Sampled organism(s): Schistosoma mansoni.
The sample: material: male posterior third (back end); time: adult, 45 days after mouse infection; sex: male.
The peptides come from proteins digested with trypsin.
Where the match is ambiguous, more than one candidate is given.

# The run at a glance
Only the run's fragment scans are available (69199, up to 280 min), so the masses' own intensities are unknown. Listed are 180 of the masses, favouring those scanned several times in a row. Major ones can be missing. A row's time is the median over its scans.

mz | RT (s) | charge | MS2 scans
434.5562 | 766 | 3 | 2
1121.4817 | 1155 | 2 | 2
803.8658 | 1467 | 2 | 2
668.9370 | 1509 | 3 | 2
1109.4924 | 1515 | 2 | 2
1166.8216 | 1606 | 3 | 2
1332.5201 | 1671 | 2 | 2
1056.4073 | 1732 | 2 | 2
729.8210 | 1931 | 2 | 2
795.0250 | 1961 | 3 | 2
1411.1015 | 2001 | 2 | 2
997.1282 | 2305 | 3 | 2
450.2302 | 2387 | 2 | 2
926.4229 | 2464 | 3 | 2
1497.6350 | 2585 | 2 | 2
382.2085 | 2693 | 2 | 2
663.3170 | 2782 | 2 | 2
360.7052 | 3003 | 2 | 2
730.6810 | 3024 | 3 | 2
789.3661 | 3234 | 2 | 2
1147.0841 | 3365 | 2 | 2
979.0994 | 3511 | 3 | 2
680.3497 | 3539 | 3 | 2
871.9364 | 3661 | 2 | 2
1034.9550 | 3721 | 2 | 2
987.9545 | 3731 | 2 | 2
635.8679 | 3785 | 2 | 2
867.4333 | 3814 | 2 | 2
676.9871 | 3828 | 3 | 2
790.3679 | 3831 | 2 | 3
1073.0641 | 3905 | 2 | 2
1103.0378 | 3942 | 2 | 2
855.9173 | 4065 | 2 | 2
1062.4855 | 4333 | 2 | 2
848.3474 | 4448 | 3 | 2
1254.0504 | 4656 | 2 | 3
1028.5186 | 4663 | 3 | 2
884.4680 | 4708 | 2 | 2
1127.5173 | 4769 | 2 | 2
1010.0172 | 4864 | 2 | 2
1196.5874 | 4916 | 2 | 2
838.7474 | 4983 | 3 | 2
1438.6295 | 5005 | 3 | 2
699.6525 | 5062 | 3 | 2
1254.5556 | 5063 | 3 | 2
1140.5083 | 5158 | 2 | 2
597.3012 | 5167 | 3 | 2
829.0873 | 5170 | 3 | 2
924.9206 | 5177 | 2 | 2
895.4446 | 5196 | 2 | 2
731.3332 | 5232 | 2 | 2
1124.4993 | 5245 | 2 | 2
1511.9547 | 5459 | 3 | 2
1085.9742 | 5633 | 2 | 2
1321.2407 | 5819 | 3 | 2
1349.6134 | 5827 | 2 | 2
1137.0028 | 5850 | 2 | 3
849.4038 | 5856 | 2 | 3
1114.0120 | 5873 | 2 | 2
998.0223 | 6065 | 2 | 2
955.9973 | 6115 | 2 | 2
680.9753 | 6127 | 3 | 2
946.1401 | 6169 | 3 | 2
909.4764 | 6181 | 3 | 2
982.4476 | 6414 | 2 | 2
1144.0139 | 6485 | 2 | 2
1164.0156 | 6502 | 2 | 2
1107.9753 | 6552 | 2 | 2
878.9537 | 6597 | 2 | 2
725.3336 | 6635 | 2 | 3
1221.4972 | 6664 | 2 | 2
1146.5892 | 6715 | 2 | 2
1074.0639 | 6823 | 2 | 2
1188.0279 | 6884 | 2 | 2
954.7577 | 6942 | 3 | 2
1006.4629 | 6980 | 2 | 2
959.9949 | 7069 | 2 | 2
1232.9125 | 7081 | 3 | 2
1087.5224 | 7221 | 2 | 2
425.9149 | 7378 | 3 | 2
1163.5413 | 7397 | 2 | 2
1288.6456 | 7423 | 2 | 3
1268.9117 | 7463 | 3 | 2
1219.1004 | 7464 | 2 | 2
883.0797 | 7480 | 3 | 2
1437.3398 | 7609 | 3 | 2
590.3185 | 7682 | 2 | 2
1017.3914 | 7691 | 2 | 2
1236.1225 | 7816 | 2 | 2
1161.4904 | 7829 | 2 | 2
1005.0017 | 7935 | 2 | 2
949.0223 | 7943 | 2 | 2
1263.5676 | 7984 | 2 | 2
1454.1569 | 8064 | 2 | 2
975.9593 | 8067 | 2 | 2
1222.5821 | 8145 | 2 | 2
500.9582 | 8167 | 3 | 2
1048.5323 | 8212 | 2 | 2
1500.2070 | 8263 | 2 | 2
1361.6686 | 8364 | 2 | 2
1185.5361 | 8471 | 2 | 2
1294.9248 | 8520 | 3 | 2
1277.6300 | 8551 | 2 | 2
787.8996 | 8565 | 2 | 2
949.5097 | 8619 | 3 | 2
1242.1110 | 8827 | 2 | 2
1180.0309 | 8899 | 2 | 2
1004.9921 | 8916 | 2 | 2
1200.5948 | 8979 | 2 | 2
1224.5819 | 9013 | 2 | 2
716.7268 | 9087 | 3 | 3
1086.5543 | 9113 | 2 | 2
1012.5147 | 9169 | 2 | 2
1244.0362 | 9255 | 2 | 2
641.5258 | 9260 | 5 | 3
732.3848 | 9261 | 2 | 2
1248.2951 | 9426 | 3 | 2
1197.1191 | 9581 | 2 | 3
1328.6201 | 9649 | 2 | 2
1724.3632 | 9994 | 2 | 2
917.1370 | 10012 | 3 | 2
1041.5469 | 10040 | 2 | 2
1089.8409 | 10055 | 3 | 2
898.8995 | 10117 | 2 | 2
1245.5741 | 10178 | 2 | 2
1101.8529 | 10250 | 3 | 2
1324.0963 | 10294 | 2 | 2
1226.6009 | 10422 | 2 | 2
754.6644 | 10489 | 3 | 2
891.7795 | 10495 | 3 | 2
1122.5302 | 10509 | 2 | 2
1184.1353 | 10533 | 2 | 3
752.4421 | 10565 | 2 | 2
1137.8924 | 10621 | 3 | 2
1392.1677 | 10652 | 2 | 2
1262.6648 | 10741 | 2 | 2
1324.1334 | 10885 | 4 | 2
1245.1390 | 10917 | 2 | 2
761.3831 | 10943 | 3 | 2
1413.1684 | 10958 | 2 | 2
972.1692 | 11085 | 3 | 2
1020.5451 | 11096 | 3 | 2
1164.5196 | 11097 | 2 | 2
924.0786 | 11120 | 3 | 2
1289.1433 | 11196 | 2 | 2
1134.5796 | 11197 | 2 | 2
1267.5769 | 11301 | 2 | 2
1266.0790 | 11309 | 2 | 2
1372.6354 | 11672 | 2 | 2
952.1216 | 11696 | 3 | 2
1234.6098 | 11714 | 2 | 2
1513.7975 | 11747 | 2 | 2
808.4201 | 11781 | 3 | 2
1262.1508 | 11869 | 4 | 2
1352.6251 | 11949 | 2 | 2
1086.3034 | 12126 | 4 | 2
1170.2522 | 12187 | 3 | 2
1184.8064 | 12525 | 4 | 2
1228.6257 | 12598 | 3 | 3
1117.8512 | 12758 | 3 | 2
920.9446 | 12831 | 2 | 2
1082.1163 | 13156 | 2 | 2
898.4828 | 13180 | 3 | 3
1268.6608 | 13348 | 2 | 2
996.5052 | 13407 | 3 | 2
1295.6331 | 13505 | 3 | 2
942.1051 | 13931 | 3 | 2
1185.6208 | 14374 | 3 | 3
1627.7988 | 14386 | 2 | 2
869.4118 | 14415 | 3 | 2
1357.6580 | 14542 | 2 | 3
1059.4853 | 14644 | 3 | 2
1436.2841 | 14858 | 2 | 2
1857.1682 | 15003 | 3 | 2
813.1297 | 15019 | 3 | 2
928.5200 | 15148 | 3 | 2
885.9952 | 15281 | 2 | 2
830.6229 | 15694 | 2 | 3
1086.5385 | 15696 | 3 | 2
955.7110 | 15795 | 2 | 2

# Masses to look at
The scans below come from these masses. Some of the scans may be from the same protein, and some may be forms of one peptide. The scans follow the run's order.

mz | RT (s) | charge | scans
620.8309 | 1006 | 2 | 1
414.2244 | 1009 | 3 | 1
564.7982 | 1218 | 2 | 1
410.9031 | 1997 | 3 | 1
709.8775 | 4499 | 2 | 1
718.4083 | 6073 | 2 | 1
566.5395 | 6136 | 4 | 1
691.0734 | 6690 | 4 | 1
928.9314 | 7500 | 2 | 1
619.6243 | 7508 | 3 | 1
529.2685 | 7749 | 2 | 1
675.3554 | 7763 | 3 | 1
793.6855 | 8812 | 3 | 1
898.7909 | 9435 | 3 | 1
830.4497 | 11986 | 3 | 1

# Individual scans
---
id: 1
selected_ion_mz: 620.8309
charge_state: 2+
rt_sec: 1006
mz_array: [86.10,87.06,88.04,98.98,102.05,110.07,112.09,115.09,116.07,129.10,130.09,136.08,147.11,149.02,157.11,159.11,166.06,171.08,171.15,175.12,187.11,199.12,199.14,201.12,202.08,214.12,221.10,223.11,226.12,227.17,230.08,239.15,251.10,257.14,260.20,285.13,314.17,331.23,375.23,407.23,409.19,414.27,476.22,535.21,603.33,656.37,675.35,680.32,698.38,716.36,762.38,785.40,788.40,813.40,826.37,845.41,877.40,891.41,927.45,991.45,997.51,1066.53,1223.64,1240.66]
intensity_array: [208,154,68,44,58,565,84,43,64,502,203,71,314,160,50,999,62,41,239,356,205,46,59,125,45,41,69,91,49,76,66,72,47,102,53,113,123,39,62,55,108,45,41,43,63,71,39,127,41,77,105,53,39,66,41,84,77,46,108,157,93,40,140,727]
Best candidate: RSPYVQTPHR (90%)
Annotated peaks:
110.07 immonium H
112.09 immonium R-NH3
136.08 immonium Y
157.11 y1-H2O
175.12 y1
603.33 b5
997.51 y8
1066.53 b9
1240.66 precursor

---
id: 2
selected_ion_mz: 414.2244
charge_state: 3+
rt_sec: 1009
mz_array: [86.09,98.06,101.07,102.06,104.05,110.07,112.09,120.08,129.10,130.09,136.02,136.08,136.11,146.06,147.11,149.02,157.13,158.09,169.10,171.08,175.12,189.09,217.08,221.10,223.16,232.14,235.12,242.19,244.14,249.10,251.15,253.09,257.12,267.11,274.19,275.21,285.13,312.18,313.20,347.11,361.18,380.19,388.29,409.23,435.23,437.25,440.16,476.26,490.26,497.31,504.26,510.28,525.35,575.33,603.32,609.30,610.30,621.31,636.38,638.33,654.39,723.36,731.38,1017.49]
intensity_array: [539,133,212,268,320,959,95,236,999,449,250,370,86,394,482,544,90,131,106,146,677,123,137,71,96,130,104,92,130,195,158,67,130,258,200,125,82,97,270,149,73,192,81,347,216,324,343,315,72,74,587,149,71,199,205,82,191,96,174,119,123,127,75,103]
Best candidate: RSPYVQTPHR (99%)
Annotated peaks:
101.07 immonium Q
110.07 immonium H
112.09 immonium R-NH3
136.08 immonium Y
158.09 y1-NH3
175.12 y1
244.14 b2
312.18 y2
313.20 a3
409.23 y3
476.26 a4
490.26 y8-H2O 2+
504.26 b4
510.28 y4
575.33 a5
603.32 b5
621.31 y5-NH3
638.33 y5
731.38 b6

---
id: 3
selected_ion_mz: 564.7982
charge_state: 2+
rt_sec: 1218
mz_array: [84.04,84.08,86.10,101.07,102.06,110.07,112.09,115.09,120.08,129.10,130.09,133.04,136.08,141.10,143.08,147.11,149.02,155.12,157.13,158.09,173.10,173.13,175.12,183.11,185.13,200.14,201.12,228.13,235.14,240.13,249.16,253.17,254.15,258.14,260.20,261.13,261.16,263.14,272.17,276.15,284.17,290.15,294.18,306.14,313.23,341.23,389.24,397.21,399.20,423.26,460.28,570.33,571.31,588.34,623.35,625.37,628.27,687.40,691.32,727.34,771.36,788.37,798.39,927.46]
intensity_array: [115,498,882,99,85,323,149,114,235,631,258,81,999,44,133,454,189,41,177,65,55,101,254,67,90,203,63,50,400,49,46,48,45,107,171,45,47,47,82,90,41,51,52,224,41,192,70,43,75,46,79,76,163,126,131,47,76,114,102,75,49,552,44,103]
Best candidate: ALRPPMSNSR (90%)
Annotated peaks:
86.10 immonium L/I
112.09 immonium R-NH3
157.13 a2
158.09 y1-NH3
175.12 y1
185.13 b2
313.23 a3
341.23 b3
691.32 y6
788.37 y7

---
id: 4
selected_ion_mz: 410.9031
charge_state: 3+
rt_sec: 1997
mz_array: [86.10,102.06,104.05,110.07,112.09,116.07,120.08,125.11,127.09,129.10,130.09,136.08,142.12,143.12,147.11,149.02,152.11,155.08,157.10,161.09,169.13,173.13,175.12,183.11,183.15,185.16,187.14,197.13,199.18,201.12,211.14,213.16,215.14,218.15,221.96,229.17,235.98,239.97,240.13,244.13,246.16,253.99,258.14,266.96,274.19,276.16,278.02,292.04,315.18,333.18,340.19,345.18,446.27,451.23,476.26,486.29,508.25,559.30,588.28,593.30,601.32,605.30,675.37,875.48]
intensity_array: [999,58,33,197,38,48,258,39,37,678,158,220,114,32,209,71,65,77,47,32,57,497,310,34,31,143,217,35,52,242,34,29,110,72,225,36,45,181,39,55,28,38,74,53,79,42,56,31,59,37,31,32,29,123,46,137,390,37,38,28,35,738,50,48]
Best candidate: VLTSTKDPLEK (99%)
Annotated peaks:
86.10 immonium L/I
102.06 immonium E
129.10 y1-H2O
130.09 y1-NH3
147.11 y1
185.16 a2
213.16 b2
258.14 y2-H2O
276.16 y2
340.19 y9 3+
345.18 TKD internal
486.29 y4
601.32 y5

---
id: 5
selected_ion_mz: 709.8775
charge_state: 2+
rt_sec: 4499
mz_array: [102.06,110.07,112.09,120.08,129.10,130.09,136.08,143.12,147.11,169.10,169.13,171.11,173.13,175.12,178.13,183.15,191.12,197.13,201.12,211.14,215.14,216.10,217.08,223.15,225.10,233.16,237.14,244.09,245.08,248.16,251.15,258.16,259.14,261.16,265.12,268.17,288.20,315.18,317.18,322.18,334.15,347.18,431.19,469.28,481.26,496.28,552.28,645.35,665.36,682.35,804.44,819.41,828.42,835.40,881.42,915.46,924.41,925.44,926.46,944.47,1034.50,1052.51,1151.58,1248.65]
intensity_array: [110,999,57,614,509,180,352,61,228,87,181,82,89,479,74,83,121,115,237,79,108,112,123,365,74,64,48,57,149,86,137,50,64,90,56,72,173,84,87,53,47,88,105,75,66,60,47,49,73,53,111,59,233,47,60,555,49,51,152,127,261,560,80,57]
Best candidate: VAPVHSYLTFER (99%)
Annotated peaks:
102.06 immonium E
110.07 immonium H
112.09 immonium R-NH3
120.08 immonium F
136.08 immonium Y
143.12 a2
169.10 AP internal
169.13 PV-CO internal
171.11 b2
175.12 y1
197.13 PV internal
215.14 LT internal
225.10 HS internal
237.14 VH internal
268.17 b3
552.28 y4
665.36 y5
828.42 y6
915.46 y7
1034.50 y8-H2O
1052.51 y8
1151.58 y9
1248.65 y10

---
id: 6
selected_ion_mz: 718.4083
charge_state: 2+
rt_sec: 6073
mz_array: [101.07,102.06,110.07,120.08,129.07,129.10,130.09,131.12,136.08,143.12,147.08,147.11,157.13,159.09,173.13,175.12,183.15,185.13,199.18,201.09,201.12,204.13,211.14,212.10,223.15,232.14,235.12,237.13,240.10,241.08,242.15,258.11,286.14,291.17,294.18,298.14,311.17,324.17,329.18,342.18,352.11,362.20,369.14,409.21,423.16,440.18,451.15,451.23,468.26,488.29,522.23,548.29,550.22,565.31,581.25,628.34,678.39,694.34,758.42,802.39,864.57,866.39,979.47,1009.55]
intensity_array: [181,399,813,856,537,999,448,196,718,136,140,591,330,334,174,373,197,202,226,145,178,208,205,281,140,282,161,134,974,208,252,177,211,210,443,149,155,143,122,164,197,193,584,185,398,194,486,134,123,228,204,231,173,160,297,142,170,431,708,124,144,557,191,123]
Best candidate: LQSVHIPLWASGK (99%)
Annotated peaks:
101.07 immonium Q
110.07 immonium H
129.10 y1-H2O
130.09 y1-NH3
147.11 y1
159.09 immonium W
204.13 y2
242.15 b2
291.17 y3
311.17 b3-H2O
324.17 SVH internal
329.18 b3
362.20 y4
468.26 PLWA internal
565.31 b5
678.39 b6
758.42 y7
Likely also present: EQEALGDLGDDFK [z=2] - b2 258.11, y2 294.18, y3 409.21, y5 581.25, y6 694.34, y8 866.39, y9 979.47

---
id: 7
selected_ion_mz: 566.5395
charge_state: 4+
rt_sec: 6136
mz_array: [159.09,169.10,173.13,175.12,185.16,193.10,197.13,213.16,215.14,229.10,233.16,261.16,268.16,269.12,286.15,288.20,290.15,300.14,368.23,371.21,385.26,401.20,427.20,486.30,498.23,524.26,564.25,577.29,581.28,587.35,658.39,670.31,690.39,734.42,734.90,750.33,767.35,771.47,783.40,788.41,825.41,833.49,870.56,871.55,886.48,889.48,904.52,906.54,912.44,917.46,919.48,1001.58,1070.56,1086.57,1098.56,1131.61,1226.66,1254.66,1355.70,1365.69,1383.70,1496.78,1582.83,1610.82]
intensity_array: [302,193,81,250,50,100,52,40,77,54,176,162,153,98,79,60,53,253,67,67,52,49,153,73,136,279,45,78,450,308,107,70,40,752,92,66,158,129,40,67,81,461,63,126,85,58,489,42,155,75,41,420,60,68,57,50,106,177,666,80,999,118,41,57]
Best candidate: ERPDATIFRPAEIWGPHDR (99%)
Annotated peaks:
159.09 immonium W
175.12 y1
269.12 b2-NH3
286.15 b2
290.15 y2
401.20 DATI internal
427.20 y3
498.23 b4
524.26 y4
564.25 y5-NH3
581.28 y5
670.31 b6
750.33 y6-NH3
767.35 y6
783.40 b7
788.41 y13-H2O 2+
1086.57 b9
1226.66 a11
1254.66 b11
1355.70 a12
1365.69 b12-H2O
1383.70 b12
1496.78 b13
Likely also present: MPAVFTTPLR [z=2] - b2 229.10, y2 288.20, b3 300.14, y3 385.26, y4 486.30, y5 587.35, y6 734.42, y7 833.49, y8 904.52, y9 1001.58

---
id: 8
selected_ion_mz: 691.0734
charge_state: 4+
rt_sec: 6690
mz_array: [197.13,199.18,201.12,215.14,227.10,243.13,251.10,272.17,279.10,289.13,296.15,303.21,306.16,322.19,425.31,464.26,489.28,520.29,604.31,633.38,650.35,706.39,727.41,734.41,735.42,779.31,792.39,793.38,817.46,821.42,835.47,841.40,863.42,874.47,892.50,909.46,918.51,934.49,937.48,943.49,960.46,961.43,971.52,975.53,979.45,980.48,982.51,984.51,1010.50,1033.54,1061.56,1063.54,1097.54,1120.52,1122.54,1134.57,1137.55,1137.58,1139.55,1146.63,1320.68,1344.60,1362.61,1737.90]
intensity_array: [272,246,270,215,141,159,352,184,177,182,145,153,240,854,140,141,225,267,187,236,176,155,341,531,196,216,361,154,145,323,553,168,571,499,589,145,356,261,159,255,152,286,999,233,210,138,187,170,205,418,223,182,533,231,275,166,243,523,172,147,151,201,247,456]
Best candidate: QLC[Carbamidomethyl]AEHGISPEGTLEEFATSDADRK (90%)
Annotated peaks:
303.21 y2
489.28 y4
604.31 y5
779.31 b7-NH3
792.39 y7
863.42 y8
1010.50 y9
1362.61 b13-H2O

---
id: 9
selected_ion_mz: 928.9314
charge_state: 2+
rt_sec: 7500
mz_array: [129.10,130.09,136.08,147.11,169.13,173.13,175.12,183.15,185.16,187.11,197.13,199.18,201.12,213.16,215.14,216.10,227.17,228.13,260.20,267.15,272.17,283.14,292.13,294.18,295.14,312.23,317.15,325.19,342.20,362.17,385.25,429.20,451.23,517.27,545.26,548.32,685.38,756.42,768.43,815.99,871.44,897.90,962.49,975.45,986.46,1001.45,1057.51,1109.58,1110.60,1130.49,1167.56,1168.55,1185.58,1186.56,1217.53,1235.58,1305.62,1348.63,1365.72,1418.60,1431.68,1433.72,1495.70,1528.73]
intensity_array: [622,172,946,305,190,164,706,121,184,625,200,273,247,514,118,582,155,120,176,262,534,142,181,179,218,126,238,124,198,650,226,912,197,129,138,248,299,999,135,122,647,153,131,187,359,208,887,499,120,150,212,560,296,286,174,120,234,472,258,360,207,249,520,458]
Best candidate: DVFFYQADDAHYIPR (99%)
Annotated peaks:
136.08 immonium Y
175.12 y1
187.11 a2
267.15 FF-CO internal
272.17 y2
292.13 YQ internal
295.14 FF internal
362.17 b3
385.25 y3
548.32 y4
685.38 y5
756.42 y6
871.44 y7
986.46 y8
1057.51 y9
1167.56 y10-H2O
1168.55 y10-NH3
1185.58 y10
1348.63 y11
1495.70 y12

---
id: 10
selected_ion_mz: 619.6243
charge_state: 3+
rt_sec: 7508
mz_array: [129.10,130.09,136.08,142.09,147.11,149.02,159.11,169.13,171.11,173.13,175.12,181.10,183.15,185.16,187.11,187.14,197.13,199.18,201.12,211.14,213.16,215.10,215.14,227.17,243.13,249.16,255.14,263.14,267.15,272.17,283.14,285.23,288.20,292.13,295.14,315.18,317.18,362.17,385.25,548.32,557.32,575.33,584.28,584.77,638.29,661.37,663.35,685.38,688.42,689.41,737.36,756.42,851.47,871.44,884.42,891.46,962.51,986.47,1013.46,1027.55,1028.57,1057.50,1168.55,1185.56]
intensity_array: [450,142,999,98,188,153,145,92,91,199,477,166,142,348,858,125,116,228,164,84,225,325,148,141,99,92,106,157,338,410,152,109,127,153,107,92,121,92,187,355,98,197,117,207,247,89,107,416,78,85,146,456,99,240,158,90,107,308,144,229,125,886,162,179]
Same neutral mass as scan 9, at another charge and at about the same time. Recurring here: that scan's y3, y4, y5, y6, y7, y8, y9 and y10.
Best candidate: DVFFYQADDAHYIPR (99%)
Annotated peaks:
136.08 immonium Y
175.12 y1
183.15 IP-CO internal
187.11 a2
211.14 IP internal
215.10 b2
255.14 y2-NH3
267.15 FF-CO internal
272.17 y2
292.13 YQ internal
295.14 FF internal
362.17 b3
385.25 y3
548.32 y4
584.28 y10-H2O 2+
584.77 y10-NH3 2+
685.38 y5
756.42 y6
871.44 y7
986.47 y8
1057.50 y9
1168.55 y10-NH3
1185.56 y10

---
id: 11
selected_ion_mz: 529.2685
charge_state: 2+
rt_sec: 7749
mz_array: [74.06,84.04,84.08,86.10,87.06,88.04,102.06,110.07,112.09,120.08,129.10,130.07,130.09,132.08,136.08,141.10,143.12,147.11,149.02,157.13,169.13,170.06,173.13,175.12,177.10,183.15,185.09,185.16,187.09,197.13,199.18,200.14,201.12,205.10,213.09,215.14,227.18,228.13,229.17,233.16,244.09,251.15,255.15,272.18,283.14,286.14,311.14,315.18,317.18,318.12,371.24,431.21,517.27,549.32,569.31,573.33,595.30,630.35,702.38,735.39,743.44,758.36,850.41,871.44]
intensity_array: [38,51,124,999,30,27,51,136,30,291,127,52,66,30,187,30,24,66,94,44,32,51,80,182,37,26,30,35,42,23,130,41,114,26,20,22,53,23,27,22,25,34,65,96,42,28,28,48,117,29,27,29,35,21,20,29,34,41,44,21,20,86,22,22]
Best candidate: WIYFLC[Carbamidomethyl]R (99%)
Annotated peaks:
86.10 immonium L/I
112.09 immonium R-NH3
120.08 immonium F
136.08 immonium Y
175.12 y1
272.18 a2
283.14 YF-CO internal
311.14 YF internal
318.12 y2-NH3
431.21 y3-NH3
595.30 y4
758.36 y5
871.44 y6

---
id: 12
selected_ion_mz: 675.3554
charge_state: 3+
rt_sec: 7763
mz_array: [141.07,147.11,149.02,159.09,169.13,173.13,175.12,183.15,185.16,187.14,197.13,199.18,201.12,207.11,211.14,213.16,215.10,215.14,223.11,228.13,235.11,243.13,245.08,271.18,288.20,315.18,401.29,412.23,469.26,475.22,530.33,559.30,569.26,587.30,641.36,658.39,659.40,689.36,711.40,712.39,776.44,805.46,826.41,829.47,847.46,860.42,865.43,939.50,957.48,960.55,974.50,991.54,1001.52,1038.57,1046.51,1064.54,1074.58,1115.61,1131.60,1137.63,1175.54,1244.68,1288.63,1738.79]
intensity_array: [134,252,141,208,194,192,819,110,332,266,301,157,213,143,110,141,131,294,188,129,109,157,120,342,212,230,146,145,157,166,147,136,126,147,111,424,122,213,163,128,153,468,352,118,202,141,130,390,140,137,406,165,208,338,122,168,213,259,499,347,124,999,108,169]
Best candidate: LTLNADC[Carbamidomethyl]VVVLDNTALHR (90%)
Annotated peaks:
175.12 y1
187.14 a2
197.13 b2-H2O
215.14 b2
711.40 y6
826.41 y7
939.50 y8
1038.57 y9
1137.63 y10

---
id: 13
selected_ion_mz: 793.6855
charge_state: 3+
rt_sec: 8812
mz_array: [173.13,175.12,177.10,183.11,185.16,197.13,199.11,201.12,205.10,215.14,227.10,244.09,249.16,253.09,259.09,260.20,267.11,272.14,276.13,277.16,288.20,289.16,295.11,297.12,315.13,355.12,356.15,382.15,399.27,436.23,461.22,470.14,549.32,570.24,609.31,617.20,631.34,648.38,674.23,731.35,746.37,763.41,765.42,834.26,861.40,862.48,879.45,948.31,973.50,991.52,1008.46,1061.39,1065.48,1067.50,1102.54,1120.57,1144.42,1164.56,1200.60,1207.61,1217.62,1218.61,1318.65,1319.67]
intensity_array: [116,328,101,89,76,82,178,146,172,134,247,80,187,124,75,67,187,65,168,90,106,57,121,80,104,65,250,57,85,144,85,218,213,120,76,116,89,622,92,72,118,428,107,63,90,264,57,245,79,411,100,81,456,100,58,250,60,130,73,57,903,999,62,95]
Best candidate: GC[Carbamidomethyl]HDFGC[Carbamidomethyl]NLTPEEVDVLFNR (99%)
Annotated peaks:
175.12 y1
177.10 FG-CO internal
197.13 LT-H2O internal
199.11 TP internal
205.10 FG internal
215.14 LT internal
227.10 PE internal
253.09 HD internal
259.09 EE internal
272.14 y2-NH3
289.16 y2
355.12 b3
356.15 PEE internal
436.23 y3
470.14 b4
549.32 y4
570.24 PEEVD internal
609.31 y10 2+
617.20 b5
648.38 y5
674.23 b6
763.41 y6
834.26 b7
862.48 y7
948.31 b8
973.50 y8-H2O
991.52 y8
1061.39 b9
1102.54 y9-H2O
1120.57 y9
1144.42 b10-H2O
1200.60 y10-NH3
1217.62 y10
1318.65 y11
1319.67 y11 iso1

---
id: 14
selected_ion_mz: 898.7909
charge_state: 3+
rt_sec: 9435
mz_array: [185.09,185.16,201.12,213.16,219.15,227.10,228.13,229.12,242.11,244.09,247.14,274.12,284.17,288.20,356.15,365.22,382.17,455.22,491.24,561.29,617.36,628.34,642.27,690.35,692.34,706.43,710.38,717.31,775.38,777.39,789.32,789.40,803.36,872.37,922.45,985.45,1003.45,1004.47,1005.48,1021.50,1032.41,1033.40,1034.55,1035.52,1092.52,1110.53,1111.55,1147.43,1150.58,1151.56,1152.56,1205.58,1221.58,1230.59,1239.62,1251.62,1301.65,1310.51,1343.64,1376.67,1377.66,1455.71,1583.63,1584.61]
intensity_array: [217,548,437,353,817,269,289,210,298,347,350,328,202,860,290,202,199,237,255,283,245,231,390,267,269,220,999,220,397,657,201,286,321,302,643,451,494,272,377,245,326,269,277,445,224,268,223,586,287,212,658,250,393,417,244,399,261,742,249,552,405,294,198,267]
Best candidate: GVSHC[Carbamidomethyl]YVSILNIIQGEVDPTEVHK (90%)
Annotated peaks:
284.17 y2
710.38 y6
803.36 b7
872.37 b8-H2O
985.45 b9-H2O
1003.45 b9
1035.52 y9-H2O
1092.52 y10-H2O
1110.53 y10
1221.58 y11-NH3
1230.59 b11

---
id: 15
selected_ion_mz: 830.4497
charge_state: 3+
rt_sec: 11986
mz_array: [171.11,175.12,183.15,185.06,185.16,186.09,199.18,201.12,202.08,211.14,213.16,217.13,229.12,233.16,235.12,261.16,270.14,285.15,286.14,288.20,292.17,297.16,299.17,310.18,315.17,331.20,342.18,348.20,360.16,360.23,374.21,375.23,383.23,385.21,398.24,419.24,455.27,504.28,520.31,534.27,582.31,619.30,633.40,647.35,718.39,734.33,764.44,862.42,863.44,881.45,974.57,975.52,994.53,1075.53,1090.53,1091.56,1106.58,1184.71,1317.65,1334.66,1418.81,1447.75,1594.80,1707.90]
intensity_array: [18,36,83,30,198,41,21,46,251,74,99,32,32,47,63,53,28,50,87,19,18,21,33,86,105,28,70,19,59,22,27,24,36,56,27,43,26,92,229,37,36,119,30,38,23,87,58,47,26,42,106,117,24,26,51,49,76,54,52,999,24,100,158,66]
Best candidate: VIGDLGQVLFLPFDLKDDESLR (99%)
Annotated peaks:
175.12 y1
183.15 LP-CO internal
185.16 a2
186.09 GQ internal
201.12 SL internal
211.14 LP internal
213.16 b2
229.12 DL internal
233.16 LF-CO internal
261.16 LF internal
285.15 GQV internal
286.14 IGD internal
288.20 y2
299.17 LGQ internal
360.16 PFD internal
360.23 VLF internal
375.23 y3
385.21 b4
398.24 LGQV internal
504.28 y4
619.30 y5
734.33 y6
975.52 y8
1090.53 y9
1334.66 y11
1447.75 y12
1594.80 y13
1707.90 y14

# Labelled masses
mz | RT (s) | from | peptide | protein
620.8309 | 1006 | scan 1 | RSPYVQTPHR | Tubulin gamma chain (A0A3Q0KEB3)
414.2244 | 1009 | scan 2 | RSPYVQTPHR | Tubulin gamma chain (A0A3Q0KEB3)
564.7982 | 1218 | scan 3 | ALRPPMSNSR | Calcyphosine/tpp, putative (C4Q2F2)
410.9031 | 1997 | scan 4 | VLTSTKDPLEK | Calcyphosine/tpp, putative (C4Q2F2)
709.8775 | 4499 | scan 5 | VAPVHSYLTFER | NADH dehydrogenase [ubiquinone] 1 alpha subcomplex subunit 9, mitochondrial (A0A3Q0KK25)
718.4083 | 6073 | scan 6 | LQSVHIPLWASGK | NADH dehydrogenase [ubiquinone] 1 alpha subcomplex subunit 9, mitochondrial (A0A3Q0KK25)
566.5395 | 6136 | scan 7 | ERPDATIFRPAEIWGPHDR | NADH dehydrogenase [ubiquinone] 1 alpha subcomplex subunit 9, mitochondrial (A0A3Q0KK25)
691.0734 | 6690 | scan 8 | QLC[Carbamidomethyl]AEHGISPEGTLEEFATSDADRK | Tubulin gamma chain (A0A3Q0KEB3)
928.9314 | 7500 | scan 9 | DVFFYQADDAHYIPR | Tubulin gamma chain (A0A3Q0KEB3)
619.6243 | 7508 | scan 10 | DVFFYQADDAHYIPR | Tubulin gamma chain (A0A3Q0KEB3)
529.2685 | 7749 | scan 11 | WIYFLC[Carbamidomethyl]R | NADH dehydrogenase [ubiquinone] 1 alpha subcomplex subunit 9, mitochondrial (A0A3Q0KK25)
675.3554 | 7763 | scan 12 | LTLNADC[Carbamidomethyl]VVVLDNTALHR | Tubulin gamma chain (A0A3Q0KEB3)
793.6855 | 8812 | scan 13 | GC[Carbamidomethyl]HDFGC[Carbamidomethyl]NLTPEEVDVLFNR | Calcyphosine/tpp, putative (C4Q2F2)
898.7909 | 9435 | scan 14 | GVSHC[Carbamidomethyl]YVSILNIIQGEVDPTEVHK | Tubulin gamma chain (A0A3Q0KEB3)
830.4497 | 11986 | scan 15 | VIGDLGQVLFLPFDLKDDESLR | NADH dehydrogenase [ubiquinone] 1 alpha subcomplex subunit 9, mitochondrial (A0A3Q0KK25)

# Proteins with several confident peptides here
- Scans 1, 2, 8, 9, 10, 12 and 14: 5 peptides of Tubulin gamma chain (A0A3Q0KEB3). These scans cover residues 6-45, 177-194, 294-317 and 345-354 of its 453 residues.
- Scans 3, 4 and 13: 3 peptides of Calcyphosine/tpp, putative (C4Q2F2). These scans cover residues 18-28, 67-86 and 103-112 of its 208 residues.
- Scans 5, 6, 7, 11 and 15: 5 peptides of NADH dehydrogenase [ubiquinone] 1 alpha subcomplex subunit 9, mitochondrial (A0A3Q0KK25). These scans cover residues 95-116, 199-217, 232-244, 290-296 and 321-332 of its 393 residues.